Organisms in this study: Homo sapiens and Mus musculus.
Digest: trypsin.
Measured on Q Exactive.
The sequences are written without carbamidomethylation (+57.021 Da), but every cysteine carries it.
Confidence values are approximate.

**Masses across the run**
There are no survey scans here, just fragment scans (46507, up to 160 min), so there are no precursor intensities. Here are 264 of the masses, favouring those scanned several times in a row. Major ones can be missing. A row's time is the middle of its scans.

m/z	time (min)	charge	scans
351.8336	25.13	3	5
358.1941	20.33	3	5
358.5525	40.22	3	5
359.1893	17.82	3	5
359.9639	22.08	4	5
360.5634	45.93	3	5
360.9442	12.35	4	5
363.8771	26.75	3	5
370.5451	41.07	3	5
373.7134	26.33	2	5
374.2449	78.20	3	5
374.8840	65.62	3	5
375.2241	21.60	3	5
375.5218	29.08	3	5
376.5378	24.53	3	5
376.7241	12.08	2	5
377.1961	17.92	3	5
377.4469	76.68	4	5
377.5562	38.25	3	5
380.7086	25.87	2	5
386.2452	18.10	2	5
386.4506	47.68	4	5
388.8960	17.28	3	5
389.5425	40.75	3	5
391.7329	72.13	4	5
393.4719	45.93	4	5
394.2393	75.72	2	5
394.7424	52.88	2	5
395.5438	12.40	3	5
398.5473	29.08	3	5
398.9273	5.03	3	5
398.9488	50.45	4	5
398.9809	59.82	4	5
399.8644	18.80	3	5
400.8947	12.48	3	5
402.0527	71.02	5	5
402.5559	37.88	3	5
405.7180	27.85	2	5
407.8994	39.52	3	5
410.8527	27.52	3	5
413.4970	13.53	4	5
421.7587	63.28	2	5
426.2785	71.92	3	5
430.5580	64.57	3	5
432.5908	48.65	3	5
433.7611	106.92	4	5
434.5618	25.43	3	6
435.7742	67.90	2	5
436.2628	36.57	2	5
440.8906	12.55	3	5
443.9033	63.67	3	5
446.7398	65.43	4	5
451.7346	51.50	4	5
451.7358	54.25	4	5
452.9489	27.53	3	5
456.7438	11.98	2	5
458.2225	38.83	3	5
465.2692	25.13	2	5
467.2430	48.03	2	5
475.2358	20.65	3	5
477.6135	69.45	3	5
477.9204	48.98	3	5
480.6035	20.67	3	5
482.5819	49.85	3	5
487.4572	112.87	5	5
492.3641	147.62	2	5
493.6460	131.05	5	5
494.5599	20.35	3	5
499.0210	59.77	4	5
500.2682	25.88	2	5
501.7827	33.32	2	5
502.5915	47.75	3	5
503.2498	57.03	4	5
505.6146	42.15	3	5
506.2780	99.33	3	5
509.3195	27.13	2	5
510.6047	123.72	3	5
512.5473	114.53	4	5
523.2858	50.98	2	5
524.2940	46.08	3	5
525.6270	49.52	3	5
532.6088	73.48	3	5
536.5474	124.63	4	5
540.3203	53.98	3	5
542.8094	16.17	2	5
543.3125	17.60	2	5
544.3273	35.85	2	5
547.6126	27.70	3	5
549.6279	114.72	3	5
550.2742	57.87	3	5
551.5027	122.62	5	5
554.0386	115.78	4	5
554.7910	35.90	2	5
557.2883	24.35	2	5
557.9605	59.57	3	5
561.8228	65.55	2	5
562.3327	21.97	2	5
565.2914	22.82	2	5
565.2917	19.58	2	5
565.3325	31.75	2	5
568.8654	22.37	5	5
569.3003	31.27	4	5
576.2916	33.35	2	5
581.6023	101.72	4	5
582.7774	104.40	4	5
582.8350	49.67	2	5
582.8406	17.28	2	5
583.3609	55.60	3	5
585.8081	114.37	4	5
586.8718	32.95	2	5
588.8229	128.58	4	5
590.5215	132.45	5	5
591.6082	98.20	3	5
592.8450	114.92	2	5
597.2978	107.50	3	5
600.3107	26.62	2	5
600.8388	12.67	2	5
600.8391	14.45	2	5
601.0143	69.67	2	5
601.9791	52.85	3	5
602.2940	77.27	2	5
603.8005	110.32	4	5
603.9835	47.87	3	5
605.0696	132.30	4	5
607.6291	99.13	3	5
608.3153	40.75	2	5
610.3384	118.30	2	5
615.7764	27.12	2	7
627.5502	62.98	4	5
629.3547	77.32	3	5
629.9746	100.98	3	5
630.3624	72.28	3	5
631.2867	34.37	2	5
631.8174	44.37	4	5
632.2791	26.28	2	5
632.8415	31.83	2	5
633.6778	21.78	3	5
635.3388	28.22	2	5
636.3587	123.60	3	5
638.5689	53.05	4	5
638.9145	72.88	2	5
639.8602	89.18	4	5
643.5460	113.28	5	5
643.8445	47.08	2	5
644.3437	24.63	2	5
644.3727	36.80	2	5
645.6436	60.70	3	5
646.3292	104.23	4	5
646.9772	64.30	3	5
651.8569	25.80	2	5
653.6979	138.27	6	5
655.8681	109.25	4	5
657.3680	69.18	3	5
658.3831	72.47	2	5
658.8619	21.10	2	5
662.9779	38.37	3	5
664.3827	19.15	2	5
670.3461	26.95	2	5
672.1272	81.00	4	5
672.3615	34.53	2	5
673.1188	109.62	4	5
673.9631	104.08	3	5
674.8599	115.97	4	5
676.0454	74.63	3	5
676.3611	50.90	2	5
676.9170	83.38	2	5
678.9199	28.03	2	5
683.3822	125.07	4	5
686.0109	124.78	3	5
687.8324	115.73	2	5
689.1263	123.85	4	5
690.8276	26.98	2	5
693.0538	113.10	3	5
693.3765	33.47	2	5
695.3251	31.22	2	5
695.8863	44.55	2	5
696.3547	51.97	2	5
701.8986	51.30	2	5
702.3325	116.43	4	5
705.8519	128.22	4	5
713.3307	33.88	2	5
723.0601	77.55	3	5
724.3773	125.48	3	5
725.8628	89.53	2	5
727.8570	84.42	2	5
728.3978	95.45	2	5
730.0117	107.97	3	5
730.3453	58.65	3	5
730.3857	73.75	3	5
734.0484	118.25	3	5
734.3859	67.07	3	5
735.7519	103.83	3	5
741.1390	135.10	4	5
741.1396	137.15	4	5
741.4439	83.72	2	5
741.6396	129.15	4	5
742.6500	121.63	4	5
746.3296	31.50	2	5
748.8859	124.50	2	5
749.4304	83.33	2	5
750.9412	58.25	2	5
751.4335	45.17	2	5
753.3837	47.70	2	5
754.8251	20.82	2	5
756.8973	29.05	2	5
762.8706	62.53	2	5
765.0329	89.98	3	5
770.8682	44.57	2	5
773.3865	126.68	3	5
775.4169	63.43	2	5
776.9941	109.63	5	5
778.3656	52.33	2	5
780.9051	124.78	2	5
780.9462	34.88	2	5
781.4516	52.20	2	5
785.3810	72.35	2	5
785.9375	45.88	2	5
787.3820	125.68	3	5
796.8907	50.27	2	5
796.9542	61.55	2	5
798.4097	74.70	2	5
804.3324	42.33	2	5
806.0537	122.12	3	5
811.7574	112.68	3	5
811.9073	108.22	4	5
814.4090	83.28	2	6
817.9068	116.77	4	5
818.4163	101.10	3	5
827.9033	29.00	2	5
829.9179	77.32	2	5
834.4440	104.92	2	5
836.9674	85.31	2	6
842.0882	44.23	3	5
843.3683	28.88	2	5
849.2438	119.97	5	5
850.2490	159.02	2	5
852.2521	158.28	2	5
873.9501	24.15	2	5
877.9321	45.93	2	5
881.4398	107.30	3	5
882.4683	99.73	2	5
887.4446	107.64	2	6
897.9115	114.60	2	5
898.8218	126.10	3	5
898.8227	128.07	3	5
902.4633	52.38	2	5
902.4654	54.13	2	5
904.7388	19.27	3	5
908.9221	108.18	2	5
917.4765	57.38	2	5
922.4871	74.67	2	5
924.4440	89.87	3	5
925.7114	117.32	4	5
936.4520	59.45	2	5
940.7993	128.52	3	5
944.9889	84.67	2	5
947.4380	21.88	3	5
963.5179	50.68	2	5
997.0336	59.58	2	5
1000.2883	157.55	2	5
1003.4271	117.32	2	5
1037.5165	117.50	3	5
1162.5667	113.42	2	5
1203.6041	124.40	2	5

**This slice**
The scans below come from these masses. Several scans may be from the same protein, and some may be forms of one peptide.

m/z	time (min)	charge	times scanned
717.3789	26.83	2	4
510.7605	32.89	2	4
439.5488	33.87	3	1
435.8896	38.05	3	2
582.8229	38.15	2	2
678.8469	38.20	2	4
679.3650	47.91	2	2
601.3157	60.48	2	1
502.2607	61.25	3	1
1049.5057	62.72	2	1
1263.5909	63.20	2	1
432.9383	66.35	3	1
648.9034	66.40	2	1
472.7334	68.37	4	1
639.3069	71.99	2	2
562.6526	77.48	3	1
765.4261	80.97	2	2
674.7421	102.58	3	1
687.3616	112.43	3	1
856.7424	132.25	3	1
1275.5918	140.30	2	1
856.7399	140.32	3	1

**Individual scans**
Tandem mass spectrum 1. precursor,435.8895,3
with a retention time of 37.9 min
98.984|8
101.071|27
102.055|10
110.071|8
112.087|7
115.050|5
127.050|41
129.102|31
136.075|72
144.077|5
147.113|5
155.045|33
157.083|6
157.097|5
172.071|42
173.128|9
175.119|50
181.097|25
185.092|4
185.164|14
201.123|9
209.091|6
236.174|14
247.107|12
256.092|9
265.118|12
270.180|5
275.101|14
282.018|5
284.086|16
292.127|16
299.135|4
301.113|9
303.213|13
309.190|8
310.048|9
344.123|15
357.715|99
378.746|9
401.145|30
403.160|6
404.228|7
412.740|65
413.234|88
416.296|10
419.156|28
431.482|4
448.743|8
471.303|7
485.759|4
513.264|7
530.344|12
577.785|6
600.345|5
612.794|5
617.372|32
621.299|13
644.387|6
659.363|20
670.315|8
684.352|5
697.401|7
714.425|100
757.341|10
Proposed peptides:
#1 GNEYQPSNIKR | high
From: Large ribosomal subunit protein bL34m (MRPL34, Q9BQ48)
Assigned peaks: 101.071: imm. Q; 102.055: imm. E; 112.087: imm. R-NH3; 136.075: imm. Y; 144.077: a2+; 155.045: b2-NH3+; 157.097: int(PS-CO); 172.071: b2+; 175.119: y1+; 185.092: int(PS); 284.086: b3-NH3+; 292.127: int(YQ); 299.135: int(PSN); 301.113: b3+; 303.213: y2+; 309.190: y5++; 357.715: y6++; 412.740: y7-H2O++; 413.234: y7-NH3++; 416.296: y3+; 530.344: y4+; 600.345: y5-NH3+; 617.372: y5+; 697.401: y6-NH3+; 714.425: y6+

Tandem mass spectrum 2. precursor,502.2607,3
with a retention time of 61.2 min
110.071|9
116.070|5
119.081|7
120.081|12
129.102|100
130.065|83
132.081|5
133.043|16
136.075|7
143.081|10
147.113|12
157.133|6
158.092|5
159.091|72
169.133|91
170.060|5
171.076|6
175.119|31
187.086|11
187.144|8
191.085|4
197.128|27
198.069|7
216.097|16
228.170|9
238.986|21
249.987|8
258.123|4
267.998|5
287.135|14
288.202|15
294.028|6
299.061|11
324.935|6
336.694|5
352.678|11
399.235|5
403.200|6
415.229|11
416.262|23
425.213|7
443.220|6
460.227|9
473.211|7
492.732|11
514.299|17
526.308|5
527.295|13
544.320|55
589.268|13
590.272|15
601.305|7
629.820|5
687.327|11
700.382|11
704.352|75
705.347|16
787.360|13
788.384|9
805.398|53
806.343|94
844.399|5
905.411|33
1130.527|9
Proposed peptides:
#1 VKSGAAWTCQQLR | high
From: Large ribosomal subunit protein uL29m (MRPL47, Q9HD33)
Assigned peaks: 133.043: imm. C(cam); 158.092: y1-NH3+; 159.091: imm. W; 175.119: y1+; 216.097: int(SGA); 228.170: b2+; 287.135: int(SGAA); 288.202: y2+; 352.678: y5++; 399.235: y3-NH3+; 403.200: y6++; 416.262: y3+; 514.299: b6+; 526.308: y4-H2O+; 527.295: y4-NH3+; 544.320: y4+; 687.327: y5-NH3+; 700.382: b7+; 704.352: y5+; 788.384: y6-NH3+; 805.398: y6+

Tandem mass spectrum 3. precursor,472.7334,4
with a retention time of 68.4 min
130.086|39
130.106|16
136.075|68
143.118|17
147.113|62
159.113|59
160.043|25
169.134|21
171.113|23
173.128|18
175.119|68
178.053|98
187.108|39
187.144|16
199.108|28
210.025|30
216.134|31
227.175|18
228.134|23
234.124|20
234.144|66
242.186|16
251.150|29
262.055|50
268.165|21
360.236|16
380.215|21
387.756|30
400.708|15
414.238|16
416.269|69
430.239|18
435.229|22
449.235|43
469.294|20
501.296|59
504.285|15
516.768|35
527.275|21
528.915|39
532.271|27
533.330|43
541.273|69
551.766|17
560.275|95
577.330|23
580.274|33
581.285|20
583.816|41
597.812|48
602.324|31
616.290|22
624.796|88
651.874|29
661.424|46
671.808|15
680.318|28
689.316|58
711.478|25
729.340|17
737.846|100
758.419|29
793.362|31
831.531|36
Proposed peptides:
#1 VSVQPEESYSHWQRR | high
From: Sulfite oxidase, mitochondrial (SUOX, P51687)
Assigned peaks: 136.075: imm. Y; 159.113: a2+; 175.119: y1+; 187.108: b2+; 268.165: b3-H2O+; 414.238: b4+; 435.229: y6++; 551.766: y8-NH3++; 560.275: y8++; 616.290: y9-NH3++; 624.796: y9++; 680.318: y10-H2O++; 689.316: y10++; 729.340: y11-NH3++; 737.846: y11++; 793.362: y12-NH3++

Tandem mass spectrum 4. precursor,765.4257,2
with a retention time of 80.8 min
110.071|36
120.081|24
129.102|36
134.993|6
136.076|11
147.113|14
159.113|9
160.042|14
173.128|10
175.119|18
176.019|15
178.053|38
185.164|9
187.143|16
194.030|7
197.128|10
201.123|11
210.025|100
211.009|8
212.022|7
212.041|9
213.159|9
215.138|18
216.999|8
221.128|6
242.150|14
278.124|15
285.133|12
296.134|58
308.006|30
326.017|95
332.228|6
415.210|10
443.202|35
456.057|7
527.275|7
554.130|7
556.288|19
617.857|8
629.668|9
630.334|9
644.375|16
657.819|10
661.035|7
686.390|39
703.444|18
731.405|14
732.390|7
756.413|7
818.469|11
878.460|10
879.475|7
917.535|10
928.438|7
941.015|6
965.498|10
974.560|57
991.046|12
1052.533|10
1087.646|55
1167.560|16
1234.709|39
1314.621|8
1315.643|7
Proposed peptides:
#1 SAHFLGVDKVITSR | high
From: rRNA methyltransferase 1, mitochondrial (MRM1, Q6IN84)
Assigned peaks: 110.071: imm. H; 120.081: imm. F; 175.119: y1+; 278.124: b3-H2O+; 296.134: b3+; 415.210: a4+; 443.202: b4+; 556.288: b5+; 617.857: y11++; 686.390: y12++; 703.444: y6+; 756.413: p-H2O++; 818.469: y7+; 917.535: y8+; 974.560: y9+; 1087.646: y10+; 1234.709: y11+

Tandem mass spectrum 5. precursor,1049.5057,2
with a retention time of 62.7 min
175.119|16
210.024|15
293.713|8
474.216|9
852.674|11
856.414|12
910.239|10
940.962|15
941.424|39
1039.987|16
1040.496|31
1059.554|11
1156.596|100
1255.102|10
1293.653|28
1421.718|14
Proposed peptides:
#1 SEGLSMAQHPGLSSGPEKER picked at isotope +1 | fairly high
From: rRNA methyltransferase 1, mitochondrial (MRM1, Q6IN84)
Assigned peaks: 175.119: y1+; 474.216: b5+; 940.962: y18++; 941.424: b9+; 1039.987: p-H2O++; 1040.496: p-NH3++; 1059.554: y10+; 1156.596: y11+; 1293.653: y12+; 1421.718: y13+

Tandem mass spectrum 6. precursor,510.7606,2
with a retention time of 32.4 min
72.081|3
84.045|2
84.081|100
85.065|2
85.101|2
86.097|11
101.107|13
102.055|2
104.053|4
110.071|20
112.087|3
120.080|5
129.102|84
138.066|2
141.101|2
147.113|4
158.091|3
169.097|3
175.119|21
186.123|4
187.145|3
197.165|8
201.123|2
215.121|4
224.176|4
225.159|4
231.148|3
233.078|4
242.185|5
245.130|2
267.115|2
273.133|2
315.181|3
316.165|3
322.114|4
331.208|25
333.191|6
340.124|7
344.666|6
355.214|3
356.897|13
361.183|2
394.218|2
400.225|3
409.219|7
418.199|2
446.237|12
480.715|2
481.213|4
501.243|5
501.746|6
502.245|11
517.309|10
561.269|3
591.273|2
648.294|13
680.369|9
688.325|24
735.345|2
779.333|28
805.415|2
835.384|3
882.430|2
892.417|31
Proposed peptides:
#1 KGFPTEGER | high
From: rRNA methyltransferase 1, mitochondrial (MRM1, Q6IN84)
Assigned peaks: 84.045: imm. E-H2O; 84.081: imm. K-NH3; 101.107: a1+; 102.055: imm. E; 112.087: imm. R-NH3; 120.080: imm. F; 158.091: y1-NH3+; 169.097: b2-NH3+; 175.119: y1+; 186.123: b2+; 315.181: b3-H2O+; 316.165: b3-NH3+; 333.191: b3+; 344.666: y6++; 361.183: y3+; 418.199: y7++; 502.245: p-NH3++; 591.273: y5+; 688.325: y6+; 892.417: y8+

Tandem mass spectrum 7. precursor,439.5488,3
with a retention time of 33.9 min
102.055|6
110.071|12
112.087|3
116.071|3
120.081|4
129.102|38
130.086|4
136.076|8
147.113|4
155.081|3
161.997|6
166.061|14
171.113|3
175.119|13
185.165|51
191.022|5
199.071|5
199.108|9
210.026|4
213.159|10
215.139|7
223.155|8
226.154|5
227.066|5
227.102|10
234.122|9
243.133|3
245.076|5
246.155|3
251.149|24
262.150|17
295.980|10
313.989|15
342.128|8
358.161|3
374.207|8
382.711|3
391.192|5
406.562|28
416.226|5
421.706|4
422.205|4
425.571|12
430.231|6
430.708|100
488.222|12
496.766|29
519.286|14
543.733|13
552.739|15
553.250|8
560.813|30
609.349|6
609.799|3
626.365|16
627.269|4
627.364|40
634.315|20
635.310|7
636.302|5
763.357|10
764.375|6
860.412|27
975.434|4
Proposed peptides:
#1 VIEDPEDKESR | high
From: tRNA (guanine(37)-N(1))-methyltransferase (TRMT5, Q32P41)
Assigned peaks: 102.055: imm. E; 112.087: imm. R-NH3; 175.119: y1+; 185.165: a2+; 199.108: int(PE-CO); 213.159: b2+; 215.139: int(IE-CO); 227.066: int(ED-H2O); 227.102: int(PE); 243.133: int(IE); 245.076: int(ED); 262.150: y2+; 342.128: int(EDP); 358.161: int(IED); 391.192: y3+; 421.706: y7-H2O++; 422.205: y7-H2O++ isotope; 430.708: y7++; 488.222: y8++; 519.286: y4+; 543.733: y9-H2O++; 552.739: y9++; 634.315: y5+; 763.357: y6+; 860.412: y7+; 975.434: y8+

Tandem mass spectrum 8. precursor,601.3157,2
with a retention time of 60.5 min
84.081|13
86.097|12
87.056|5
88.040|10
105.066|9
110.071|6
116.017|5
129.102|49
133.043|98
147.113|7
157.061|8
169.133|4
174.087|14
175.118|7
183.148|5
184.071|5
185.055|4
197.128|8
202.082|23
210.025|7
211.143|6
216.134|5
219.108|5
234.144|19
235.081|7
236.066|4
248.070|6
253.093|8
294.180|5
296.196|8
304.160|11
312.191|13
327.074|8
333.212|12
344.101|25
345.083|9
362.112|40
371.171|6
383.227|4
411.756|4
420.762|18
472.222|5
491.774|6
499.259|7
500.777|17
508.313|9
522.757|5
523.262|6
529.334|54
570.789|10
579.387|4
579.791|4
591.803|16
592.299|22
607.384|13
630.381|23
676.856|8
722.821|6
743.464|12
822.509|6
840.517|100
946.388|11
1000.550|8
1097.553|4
Proposed peptides:
#1 NSCPLTPVVSK | high
From: rRNA methyltransferase 1, mitochondrial (MRM1, Q6IN84)
Assigned peaks: 84.081: imm. K-NH3; 86.097: imm. L/I; 87.056: a1+; 129.102: y1-H2O+; 133.043: imm. C(cam); 147.113: y1+; 169.133: int(PV-CO); 174.087: a2+; 183.148: int(PL-CO); 184.071: b2-H2O+; 185.055: b2-NH3+; 197.128: int(PV); 202.082: b2+; 211.143: int(PL); 216.134: y2-H2O+; 234.144: y2+; 248.070: int(SC); 294.180: int(PLT-H2O); 296.196: int(PVV); 312.191: int(PLT); 333.212: y3+; 344.101: b3-H2O+; 345.083: b3-NH3+; 362.112: b3+; 371.171: int(CPL); 383.227: int(PVVS); 411.756: y8-H2O++; 420.762: y8++; 472.222: int(CPLT); 491.774: y9-H2O++; 500.777: y9++; 508.313: int(PLTPV); 529.334: y5+; 607.384: int(PLTPVV); 630.381: y6+; 743.464: y7+; 822.509: y8-H2O+; 840.517: y8+; 1000.550: y9+

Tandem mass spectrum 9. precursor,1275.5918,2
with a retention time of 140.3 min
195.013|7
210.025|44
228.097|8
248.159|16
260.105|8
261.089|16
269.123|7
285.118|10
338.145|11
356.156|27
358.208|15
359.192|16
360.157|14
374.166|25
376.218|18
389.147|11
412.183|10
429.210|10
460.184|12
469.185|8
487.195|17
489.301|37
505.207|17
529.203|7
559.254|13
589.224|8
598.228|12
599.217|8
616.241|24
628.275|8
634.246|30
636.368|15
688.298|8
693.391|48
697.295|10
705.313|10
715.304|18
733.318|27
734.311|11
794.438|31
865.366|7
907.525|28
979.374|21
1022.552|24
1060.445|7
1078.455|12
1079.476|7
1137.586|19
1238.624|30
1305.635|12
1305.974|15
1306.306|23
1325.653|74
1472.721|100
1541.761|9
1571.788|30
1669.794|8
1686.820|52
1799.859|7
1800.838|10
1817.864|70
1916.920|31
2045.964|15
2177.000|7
Proposed peptides:
#1 SSAGAMEVMDVFSTDDLTGFLQTK | high
From: rRNA methyltransferase 1, mitochondrial (MRM1, Q6IN84)
Assigned peaks: 228.097: b3-H2O+; 248.159: y2+; 260.105: int(GAM); 261.089: int(ME); 285.118: b4-H2O+; 356.156: b5-H2O+; 358.208: y3-H2O+; 359.192: y3-NH3+; 360.157: int(MEV); 374.166: b5+; 376.218: y3+; 389.147: int(GAME); 487.195: b6-H2O+; 489.301: y4+; 505.207: b6+; 616.241: b7-H2O+; 634.246: b7+; 636.368: y5+; 693.391: y6+; 715.304: b8-H2O+; 733.318: b8+; 794.438: y7+; 907.525: y8+; 979.374: b10+; 1022.552: y9+; 1060.445: b11-H2O+; 1078.455: b11+; 1137.586: y10+; 1238.624: y11+; 1325.653: y12+; 1472.721: y13+; 1571.788: y14+; 1669.794: y15-NH3+; 1686.820: y15+; 1799.859: y16-H2O+; 1800.838: y16-NH3+; 1817.864: y16+; 1916.920: y17+; 2045.964: y18+; 2177.000: y19+

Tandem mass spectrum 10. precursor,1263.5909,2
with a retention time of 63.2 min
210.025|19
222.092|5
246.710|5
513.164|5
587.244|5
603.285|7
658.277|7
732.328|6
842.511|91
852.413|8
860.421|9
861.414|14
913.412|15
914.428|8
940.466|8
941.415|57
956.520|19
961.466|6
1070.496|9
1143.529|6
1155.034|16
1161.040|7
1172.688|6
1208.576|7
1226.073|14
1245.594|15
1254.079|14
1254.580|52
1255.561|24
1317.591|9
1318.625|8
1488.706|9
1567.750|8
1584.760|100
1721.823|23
Proposed peptides:
#1 SEGLSMAQHPGLSSGPEKERQNEG picked at isotope +1 | fairly high
From: rRNA methyltransferase 1, mitochondrial (MRM1, Q6IN84)
Assigned peaks: 587.244: b6-H2O+; 603.285: y5+; 732.328: y6+; 852.413: y16-H2O++; 860.421: y7+; 861.414: y16++; 941.415: b9+; 1143.529: y10+; 1161.040: b22++; 1208.576: b12+; 1254.079: p-H2O++; 1254.580: p-NH3++; 1317.591: y12+; 1567.750: y15-NH3+; 1584.760: y15+; 1721.823: y16+

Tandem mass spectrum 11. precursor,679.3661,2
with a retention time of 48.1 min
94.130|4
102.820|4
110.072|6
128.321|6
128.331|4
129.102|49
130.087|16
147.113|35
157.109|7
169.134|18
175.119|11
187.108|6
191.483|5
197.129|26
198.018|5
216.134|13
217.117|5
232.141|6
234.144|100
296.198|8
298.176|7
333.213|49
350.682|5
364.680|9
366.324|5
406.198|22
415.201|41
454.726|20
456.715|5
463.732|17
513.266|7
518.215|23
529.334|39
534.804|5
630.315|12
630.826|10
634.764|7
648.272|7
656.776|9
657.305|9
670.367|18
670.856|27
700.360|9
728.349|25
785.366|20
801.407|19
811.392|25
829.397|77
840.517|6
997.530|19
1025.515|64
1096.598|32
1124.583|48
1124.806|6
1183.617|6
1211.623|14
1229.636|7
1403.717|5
Against scan 8, this peptide measures about 156.10 Da heavier. Shared peaks include that scan's y1+, y2+, y3+, y5+ and y8+. Shifted by that mass: that scan's b3+ to 518.215 (b4+ here).
Proposed peptides:
#1 RNSCPLTPVVSK | high
From: rRNA methyltransferase 1, mitochondrial (MRM1, Q6IN84)
Assigned peaks: 129.102: y1-H2O+; 130.087: y1-NH3+; 147.113: y1+; 169.134: int(PV-CO); 187.108: int(VS); 197.129: int(PV); 216.134: y2-H2O+; 217.117: y2-NH3+; 234.144: y2+; 296.198: int(PVV); 298.176: int(TPV); 333.213: y3+; 364.680: b6++; 406.198: b7-H2O++; 415.201: b7++; 454.726: b8-H2O++; 463.732: b8++; 513.266: b9++; 518.215: b4+; 529.334: y5+; 670.367: p-H2O++; 670.856: p-NH3++; 700.360: a6+; 728.349: b6+; 801.407: a7+; 811.392: b7-H2O+; 829.397: b7+; 840.517: y8+; 997.530: a9+; 1025.515: b9+; 1096.598: a10+; 1124.583: b10+; 1183.617: y11-H2O+; 1211.623: b11+

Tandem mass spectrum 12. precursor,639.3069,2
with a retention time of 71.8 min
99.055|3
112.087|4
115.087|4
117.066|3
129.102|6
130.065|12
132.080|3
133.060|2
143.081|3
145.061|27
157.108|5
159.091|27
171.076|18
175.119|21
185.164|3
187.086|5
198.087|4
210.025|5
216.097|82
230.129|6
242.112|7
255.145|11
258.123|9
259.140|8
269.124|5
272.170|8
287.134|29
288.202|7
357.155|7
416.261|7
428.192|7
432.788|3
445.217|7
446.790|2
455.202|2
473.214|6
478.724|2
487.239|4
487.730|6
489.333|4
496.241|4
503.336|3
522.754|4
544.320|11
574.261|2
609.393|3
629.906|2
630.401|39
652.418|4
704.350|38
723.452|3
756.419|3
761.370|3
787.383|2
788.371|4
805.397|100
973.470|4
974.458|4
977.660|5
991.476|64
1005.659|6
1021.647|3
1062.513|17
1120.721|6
Compared with scan 2, this peptide measures about 227.16 Da lighter. Recurring here: that scan's y1+, y2+, y3+, y4+, y5+ and y6+. Shifted by that mass: that scan's b6+ to 287.134 (b4+ here), b7+ to 473.214 (b5+ here).
Proposed peptides:
#1 SGAAWTCQQLR | high
From: Large ribosomal subunit protein uL29m (MRPL47, Q9HD33)
Assigned peaks: 112.087: imm. R-NH3; 115.087: int(AA-CO); 117.066: a2+; 143.081: int(AA); 145.061: b2+; 157.108: y1-H2O+; 159.091: imm. W; 175.119: y1+; 198.087: b3-H2O+; 216.097: b3+; 230.129: int(AW-CO); 258.123: int(AW); 259.140: a4+; 269.124: b4-H2O+; 287.134: b4+; 288.202: y2+; 416.261: y3+; 445.217: a5+; 455.202: b5-H2O+; 473.214: b5+; 487.239: y7-H2O++; 487.730: y7-NH3++; 496.241: y7++; 522.754: y8-H2O++; 544.320: y4+; 574.261: b6+; 704.350: y5+; 787.383: y6-H2O+; 788.371: y6-NH3+; 805.397: y6+; 973.470: y7-H2O+; 974.458: y7-NH3+; 991.476: y7+; 1062.513: y8+
Likely interfering peptide: RVGLKAPGIIPR, 2+, precursor 638.91. Ions: 272.170: y2+; 652.418: y6+; 723.452: y7+; 1005.659: b10+; 1021.647: y10+; 1120.721: y11+

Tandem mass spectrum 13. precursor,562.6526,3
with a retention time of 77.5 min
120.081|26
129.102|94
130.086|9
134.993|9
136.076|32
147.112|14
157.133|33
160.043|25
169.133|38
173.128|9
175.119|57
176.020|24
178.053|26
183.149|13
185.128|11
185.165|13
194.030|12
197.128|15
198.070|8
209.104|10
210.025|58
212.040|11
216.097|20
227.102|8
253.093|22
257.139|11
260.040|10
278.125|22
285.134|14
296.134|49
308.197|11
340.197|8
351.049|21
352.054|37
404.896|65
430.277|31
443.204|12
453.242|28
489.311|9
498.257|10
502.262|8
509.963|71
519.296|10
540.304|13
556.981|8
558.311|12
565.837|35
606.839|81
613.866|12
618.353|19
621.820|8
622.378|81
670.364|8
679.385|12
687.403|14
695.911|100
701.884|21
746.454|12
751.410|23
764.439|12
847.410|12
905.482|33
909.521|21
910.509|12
Compared with scan 4, the neutral mass is about 156.10 Da heavier. The peaks in common include scan 4's b3+, b4+ and y1+. Shifted by that mass, divided by the ion's charge: scan 4's y11++ to 695.911 (y12++ here), y12++ to 764.439 (y13++ here).
Proposed peptides:
#1 SAHFLGVDKVITSRR | high
From: rRNA methyltransferase 1, mitochondrial (MRM1, Q6IN84)
Assigned peaks: 120.081: imm. F; 175.119: y1+; 278.125: b3-H2O+; 296.134: b3+; 430.277: y7++; 443.204: b4+; 509.963: y13+++; 519.296: y4+; 556.981: p-NH3+++; 565.837: y10++; 613.866: y11-NH3++; 622.378: y11++; 687.403: y12-NH3++; 695.911: y12++; 764.439: y13++

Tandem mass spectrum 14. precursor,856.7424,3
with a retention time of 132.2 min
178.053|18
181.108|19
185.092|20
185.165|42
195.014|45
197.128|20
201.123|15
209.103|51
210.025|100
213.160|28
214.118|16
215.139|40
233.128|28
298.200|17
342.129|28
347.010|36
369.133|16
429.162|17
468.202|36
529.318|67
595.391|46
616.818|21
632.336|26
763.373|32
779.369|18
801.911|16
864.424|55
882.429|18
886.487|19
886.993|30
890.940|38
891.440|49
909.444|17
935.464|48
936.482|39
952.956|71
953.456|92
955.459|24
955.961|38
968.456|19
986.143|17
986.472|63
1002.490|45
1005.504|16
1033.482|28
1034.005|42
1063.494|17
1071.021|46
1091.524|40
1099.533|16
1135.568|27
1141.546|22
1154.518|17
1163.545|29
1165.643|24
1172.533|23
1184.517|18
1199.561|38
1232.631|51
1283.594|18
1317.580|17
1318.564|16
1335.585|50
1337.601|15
Proposed peptides: no reliable match

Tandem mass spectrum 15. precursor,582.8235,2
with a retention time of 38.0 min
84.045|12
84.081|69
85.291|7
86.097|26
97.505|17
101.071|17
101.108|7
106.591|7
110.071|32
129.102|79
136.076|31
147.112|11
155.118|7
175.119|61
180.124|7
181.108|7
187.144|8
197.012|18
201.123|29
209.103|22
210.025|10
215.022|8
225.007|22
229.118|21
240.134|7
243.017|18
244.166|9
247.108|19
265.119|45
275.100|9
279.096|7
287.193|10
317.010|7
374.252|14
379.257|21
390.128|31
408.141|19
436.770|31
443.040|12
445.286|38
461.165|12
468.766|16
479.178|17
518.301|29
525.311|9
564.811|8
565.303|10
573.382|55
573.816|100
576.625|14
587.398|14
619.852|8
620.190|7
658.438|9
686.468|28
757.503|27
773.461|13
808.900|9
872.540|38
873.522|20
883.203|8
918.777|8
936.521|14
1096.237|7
Proposed peptides:
#1 EYDALKAAKR | high
From: Leucine-rich repeat-containing protein 59 (LRRC59, Q96AG4)
Assigned peaks: 84.045: imm. E-H2O; 84.081: imm. K-NH3; 86.097: imm. L/I; 101.108: imm. K; 136.076: imm. Y; 175.119: y1+; 265.119: a2+; 275.100: b2-H2O+; 279.096: int(YD); 287.193: y5++; 374.252: y3+; 379.257: y7++; 390.128: b3-H2O+; 408.141: b3+; 436.770: y8++; 445.286: y4+; 461.165: b4-H2O+; 479.178: b4+; 518.301: y9++; 573.382: y5+; 573.816: p-H2O++; 686.468: y6+; 757.503: y7+; 872.540: y8+
Likely interfering peptide: DLYDAGVKRK, 2+, precursor 582.82. Ions: 147.112: y1+; 229.118: b2+; 587.398: y5+; 658.438: y6+; 773.461: y7+; 936.521: y8+

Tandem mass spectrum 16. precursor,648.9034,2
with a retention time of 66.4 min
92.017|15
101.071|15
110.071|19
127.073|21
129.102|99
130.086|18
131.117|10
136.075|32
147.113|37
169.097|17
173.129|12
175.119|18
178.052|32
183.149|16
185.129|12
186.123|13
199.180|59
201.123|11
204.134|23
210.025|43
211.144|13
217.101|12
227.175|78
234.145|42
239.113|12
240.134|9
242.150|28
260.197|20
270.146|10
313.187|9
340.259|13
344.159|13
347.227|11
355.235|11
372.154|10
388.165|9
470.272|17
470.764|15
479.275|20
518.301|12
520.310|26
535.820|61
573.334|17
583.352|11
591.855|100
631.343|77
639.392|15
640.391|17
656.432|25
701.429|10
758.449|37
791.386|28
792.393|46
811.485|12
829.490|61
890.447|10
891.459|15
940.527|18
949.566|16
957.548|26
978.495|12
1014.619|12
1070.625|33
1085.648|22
Proposed peptides:
#1 LLLQAGKAGLQGK | high
From: rRNA methyltransferase 1, mitochondrial (MRM1, Q6IN84)
Assigned peaks: 101.071: imm. Q; 129.102: y1-H2O+; 130.086: y1-NH3+; 147.113: y1+; 186.123: y2-H2O+; 199.180: a2+; 204.134: y2+; 227.175: b2+; 242.150: int(AGL); 313.187: int(LQA); 340.259: b3+; 355.235: int(LLQ); 470.764: y10-NH3++; 479.275: y10++; 535.820: y11++; 573.334: y6+; 640.391: p-NH3++; 701.429: y7+; 758.449: y8+; 829.490: y9+; 940.527: y10-NH3+; 957.548: y10+; 1070.625: y11+

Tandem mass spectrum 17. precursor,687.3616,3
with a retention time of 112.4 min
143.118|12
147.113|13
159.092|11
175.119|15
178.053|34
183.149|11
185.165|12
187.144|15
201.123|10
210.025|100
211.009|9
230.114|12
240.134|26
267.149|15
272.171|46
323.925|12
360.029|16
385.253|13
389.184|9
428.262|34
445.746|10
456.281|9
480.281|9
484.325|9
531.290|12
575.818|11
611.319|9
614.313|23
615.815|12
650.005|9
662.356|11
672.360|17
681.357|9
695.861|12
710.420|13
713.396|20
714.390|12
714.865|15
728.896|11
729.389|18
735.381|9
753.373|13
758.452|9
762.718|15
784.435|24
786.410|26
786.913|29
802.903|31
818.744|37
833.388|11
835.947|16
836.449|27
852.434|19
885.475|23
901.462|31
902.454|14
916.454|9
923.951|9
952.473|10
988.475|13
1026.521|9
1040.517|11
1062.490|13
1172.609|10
Proposed peptides:
#1 LDKVVDSMDALDKVVQER | fairly high
#2 EKMVDILAGPDAYRDLPR picked at isotope +1 | very low
From: Large ribosomal subunit protein uL29m (MRPL47, Q9HD33)
Assigned peaks for the first candidate: 175.119: y1+; 201.123: a2+; 456.281: b4+; 531.290: y4+; 681.357: p-H2O+++; 695.861: y12++; 753.373: y13++; 758.452: y6+; 802.903: y14++; 852.434: y15++
Likely interfering peptide: KACGDSTLTQITAGLDPVGR, 3+, precursor 687.35. Ions: 428.262: y4+; 713.396: y7+; 784.435: y8+; 833.388: b8+; 885.475: y9+; 1062.490: b10+

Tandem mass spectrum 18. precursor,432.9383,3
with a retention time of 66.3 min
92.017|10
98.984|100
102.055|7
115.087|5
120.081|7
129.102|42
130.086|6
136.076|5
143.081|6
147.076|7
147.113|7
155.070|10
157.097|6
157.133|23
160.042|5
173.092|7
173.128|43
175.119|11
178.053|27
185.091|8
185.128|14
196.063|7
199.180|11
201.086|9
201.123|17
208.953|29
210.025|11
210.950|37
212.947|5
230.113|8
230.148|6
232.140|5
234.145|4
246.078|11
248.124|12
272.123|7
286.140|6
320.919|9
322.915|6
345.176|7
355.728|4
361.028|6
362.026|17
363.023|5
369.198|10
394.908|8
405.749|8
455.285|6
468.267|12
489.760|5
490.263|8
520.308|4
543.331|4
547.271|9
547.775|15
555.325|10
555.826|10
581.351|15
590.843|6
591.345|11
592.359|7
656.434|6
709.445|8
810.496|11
Proposed peptides:
#1 LLLQAGKAGLQGK | low
#2 LPATEKPVLLSK picked at isotope +1 | very low
From: rRNA methyltransferase 1, mitochondrial (MRM1, Q6IN84), if the peptide is right
Assigned peaks for the first candidate: 129.102: y1-H2O+; 130.086: y1-NH3+; 147.113: y1+; 199.180: a2+; 592.359: y12++
Likely interfering peptide: LAAEVTKLVHGR, 3+, precursor 431.93. Ions: 175.119: y1+; 185.128: b2+; 232.140: y2+; 369.198: y3+; 468.267: y4+; 581.351: y5+; 709.445: y6+; 810.496: y7+

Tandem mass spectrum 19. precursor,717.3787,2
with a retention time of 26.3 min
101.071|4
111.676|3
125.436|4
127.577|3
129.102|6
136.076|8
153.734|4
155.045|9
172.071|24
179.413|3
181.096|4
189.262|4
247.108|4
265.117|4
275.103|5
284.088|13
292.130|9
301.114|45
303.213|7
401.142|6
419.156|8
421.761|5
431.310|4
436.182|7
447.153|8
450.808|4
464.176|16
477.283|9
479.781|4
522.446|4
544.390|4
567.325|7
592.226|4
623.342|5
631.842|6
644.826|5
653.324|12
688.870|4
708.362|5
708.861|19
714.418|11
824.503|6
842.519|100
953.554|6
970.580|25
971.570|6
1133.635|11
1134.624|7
Relative to scan 1, this peptide measures about 128.10 Da heavier. Recurring here: that scan's b2+ and b3+. Moved by the same mass, divided by the ion's charge: scan 1's y1+ to 303.213 (y2+ here), y2+ to 431.310 (y3+ here), y3+ to 544.390 (y4+ here), y6+ to 842.519 (y7+ here), y6++ to 421.761 (y7++ here).
Proposed peptides:
#1 GNEYQPSNIKRK | high
From: Large ribosomal subunit protein bL34m (MRPL34, Q9BQ48)
Assigned peaks: 101.071: imm. Q; 129.102: y1-H2O+; 136.076: imm. Y; 155.045: b2-NH3+; 172.071: b2+; 284.088: b3-NH3+; 292.130: int(YQ); 301.114: b3+; 303.213: y2+; 421.761: y7++; 431.310: y3+; 436.182: a4+; 447.153: b4-NH3+; 464.176: b4+; 477.283: y8-NH3++; 544.390: y4+; 567.325: y9++; 592.226: b5+; 623.342: y10-NH3++; 631.842: y10++; 688.870: y11++; 708.362: p-H2O++; 708.861: p-NH3++; 824.503: y7-H2O+; 842.519: y7+; 953.554: y8-NH3+; 970.580: y8+; 1133.635: y9+

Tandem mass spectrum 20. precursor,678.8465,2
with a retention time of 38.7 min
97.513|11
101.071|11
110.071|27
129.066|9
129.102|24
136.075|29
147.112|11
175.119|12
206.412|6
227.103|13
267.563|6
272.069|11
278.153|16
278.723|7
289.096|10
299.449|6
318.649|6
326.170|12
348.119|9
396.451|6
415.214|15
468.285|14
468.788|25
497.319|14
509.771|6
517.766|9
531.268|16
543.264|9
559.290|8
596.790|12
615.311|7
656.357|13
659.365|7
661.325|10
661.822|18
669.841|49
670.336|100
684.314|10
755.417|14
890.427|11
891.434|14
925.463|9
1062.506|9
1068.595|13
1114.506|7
Proposed peptides:
#1 QCANKVLQHMK | high
From: Leucine-rich repeat-containing protein 59 (LRRC59, Q96AG4)
Assigned peaks: 101.071: a1+; 110.071: imm. H; 129.102: y1-H2O+; 147.112: y1+; 272.069: b2-NH3+; 278.153: y2+; 289.096: b2+; 415.214: y3+; 531.268: b9-H2O++; 543.264: y4+; 596.790: b10-H2O++; 656.357: y5+; 669.841: p-H2O++; 670.336: p-NH3++; 684.314: b6-NH3+; 755.417: y6+; 925.463: b8-NH3+; 1062.506: b9-NH3+; 1068.595: y9+

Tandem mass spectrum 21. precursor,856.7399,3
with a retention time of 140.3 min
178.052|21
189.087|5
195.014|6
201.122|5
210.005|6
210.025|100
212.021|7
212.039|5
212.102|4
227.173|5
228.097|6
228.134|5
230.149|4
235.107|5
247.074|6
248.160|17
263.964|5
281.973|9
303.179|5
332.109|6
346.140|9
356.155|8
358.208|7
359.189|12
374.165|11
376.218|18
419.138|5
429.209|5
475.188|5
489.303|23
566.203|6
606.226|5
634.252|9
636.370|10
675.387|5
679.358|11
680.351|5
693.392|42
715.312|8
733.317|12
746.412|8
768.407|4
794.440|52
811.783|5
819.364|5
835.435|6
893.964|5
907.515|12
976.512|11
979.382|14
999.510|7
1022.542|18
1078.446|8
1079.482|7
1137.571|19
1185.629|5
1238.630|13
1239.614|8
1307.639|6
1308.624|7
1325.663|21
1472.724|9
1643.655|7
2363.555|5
Proposed peptides:
#1 SSAGAMEVM(ox)DVFSTDDLTGFLQTK picked at isotope +2 | fairly high
From: rRNA methyltransferase 1, mitochondrial (MRM1, Q6IN84)
Assigned peaks: 189.087: int(ST); 228.097: b3-H2O+; 230.149: y2-H2O+; 235.107: int(FS); 248.160: y2+; 332.109: int(TDD); 356.155: b5-H2O+; 358.208: y3-H2O+; 359.189: y3-NH3+; 374.165: b5+; 376.218: y3+; 419.138: int(STDD); 489.303: y4+; 634.252: b7+; 636.370: y5+; 675.387: y6-H2O+; 693.392: y6+; 715.312: b8-H2O+; 733.317: b8+; 794.440: y7+; 907.515: y8+; 1022.542: y9+; 1137.571: y10+; 1238.630: y11+; 1307.639: y12-H2O+; 1308.624: y12-NH3+; 1325.663: y12+; 1472.724: y13+

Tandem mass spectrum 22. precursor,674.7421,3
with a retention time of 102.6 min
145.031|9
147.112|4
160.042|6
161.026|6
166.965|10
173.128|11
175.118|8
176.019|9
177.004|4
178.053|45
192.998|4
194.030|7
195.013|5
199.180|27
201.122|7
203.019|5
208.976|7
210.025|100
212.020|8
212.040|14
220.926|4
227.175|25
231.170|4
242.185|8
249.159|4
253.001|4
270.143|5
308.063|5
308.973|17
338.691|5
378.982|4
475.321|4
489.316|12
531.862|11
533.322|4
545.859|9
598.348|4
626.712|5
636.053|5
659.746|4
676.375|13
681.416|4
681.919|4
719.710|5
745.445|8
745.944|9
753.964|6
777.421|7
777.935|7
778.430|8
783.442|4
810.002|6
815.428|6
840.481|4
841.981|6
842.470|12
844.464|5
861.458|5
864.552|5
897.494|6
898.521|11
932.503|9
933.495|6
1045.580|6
Proposed peptides:
#1 ILLKKFPHLAEAQKSSLV | high
From: Large ribosomal subunit protein uL29m (MRPL47, Q9HD33)
Assigned peaks: 199.180: a2+; 227.175: b2+; 231.170: y2+; 489.316: b8++; 533.322: y5+; 545.859: b9++; 681.416: b12++; 681.919: b12++ isotope; 745.445: b13++; 745.944: b13++ isotope; 777.935: y14++; 778.430: y14++ isotope; 841.981: y15++; 861.458: y8+; 898.521: y16++; 932.503: y9+; 1045.580: y10+

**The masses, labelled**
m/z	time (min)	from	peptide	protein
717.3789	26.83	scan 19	GNEYQPSNIKRK	MRPL34
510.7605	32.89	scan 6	KGFPTEGER	MRM1
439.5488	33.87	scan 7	VIEDPEDKESR	TRMT5
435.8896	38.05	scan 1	GNEYQPSNIKR	MRPL34
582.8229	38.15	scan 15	EYDALKAAKR	LRRC59
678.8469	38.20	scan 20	QCANKVLQHMK	LRRC59
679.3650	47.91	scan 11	RNSCPLTPVVSK	MRM1
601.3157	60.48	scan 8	NSCPLTPVVSK	MRM1
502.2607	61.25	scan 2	VKSGAAWTCQQLR	MRPL47
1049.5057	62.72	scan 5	SEGLSMAQHPGLSSGPEKER picked at isotope +1	MRM1
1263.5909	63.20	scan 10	SEGLSMAQHPGLSSGPEKERQNEG picked at isotope +1	MRM1
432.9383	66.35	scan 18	LLLQAGKAGLQGK (uncertain)	MRM1, if the peptide is right
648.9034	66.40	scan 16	LLLQAGKAGLQGK	MRM1
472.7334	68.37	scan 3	VSVQPEESYSHWQRR	SUOX
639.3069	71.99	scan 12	SGAAWTCQQLR	MRPL47
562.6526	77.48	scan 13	SAHFLGVDKVITSRR	MRM1
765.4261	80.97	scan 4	SAHFLGVDKVITSR	MRM1
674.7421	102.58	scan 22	ILLKKFPHLAEAQKSSLV	MRPL47
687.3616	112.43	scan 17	LDKVVDSMDALDKVVQER	MRPL47
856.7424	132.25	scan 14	unknown	-
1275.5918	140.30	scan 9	SSAGAMEVMDVFSTDDLTGFLQTK	MRM1
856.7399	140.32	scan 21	SSAGAMEVM(ox)DVFSTDDLTGFLQTK picked at isotope +2	MRM1

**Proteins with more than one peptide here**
- Scans 1 and 19: 2 peptides of Large ribosomal subunit protein bL34m (MRPL34, Q9BQ48). These scans cover residues 50-61 of its 92 residues.
- Scans 2, 12, 17 and 22: 4 peptides of Large ribosomal subunit protein uL29m (MRPL47, Q9HD33). These scans cover residues 79-91, 132-149 and 233-250 of its 250 residues.
- Scans 4, 5, 6, 8, 9, 10, 11, 13, 16 and 21: 9 peptides of rRNA methyltransferase 1, mitochondrial (MRM1, Q6IN84). These scans cover residues 72-84, 165-214, 308-316 and 330-353 of its 353 residues. Scan 18 may belong here too.
- Scans 15 and 20: 2 peptides of Leucine-rich repeat-containing protein 59 (LRRC59, Q96AG4). These scans cover residues 139-149 and 202-211 of its 307 residues.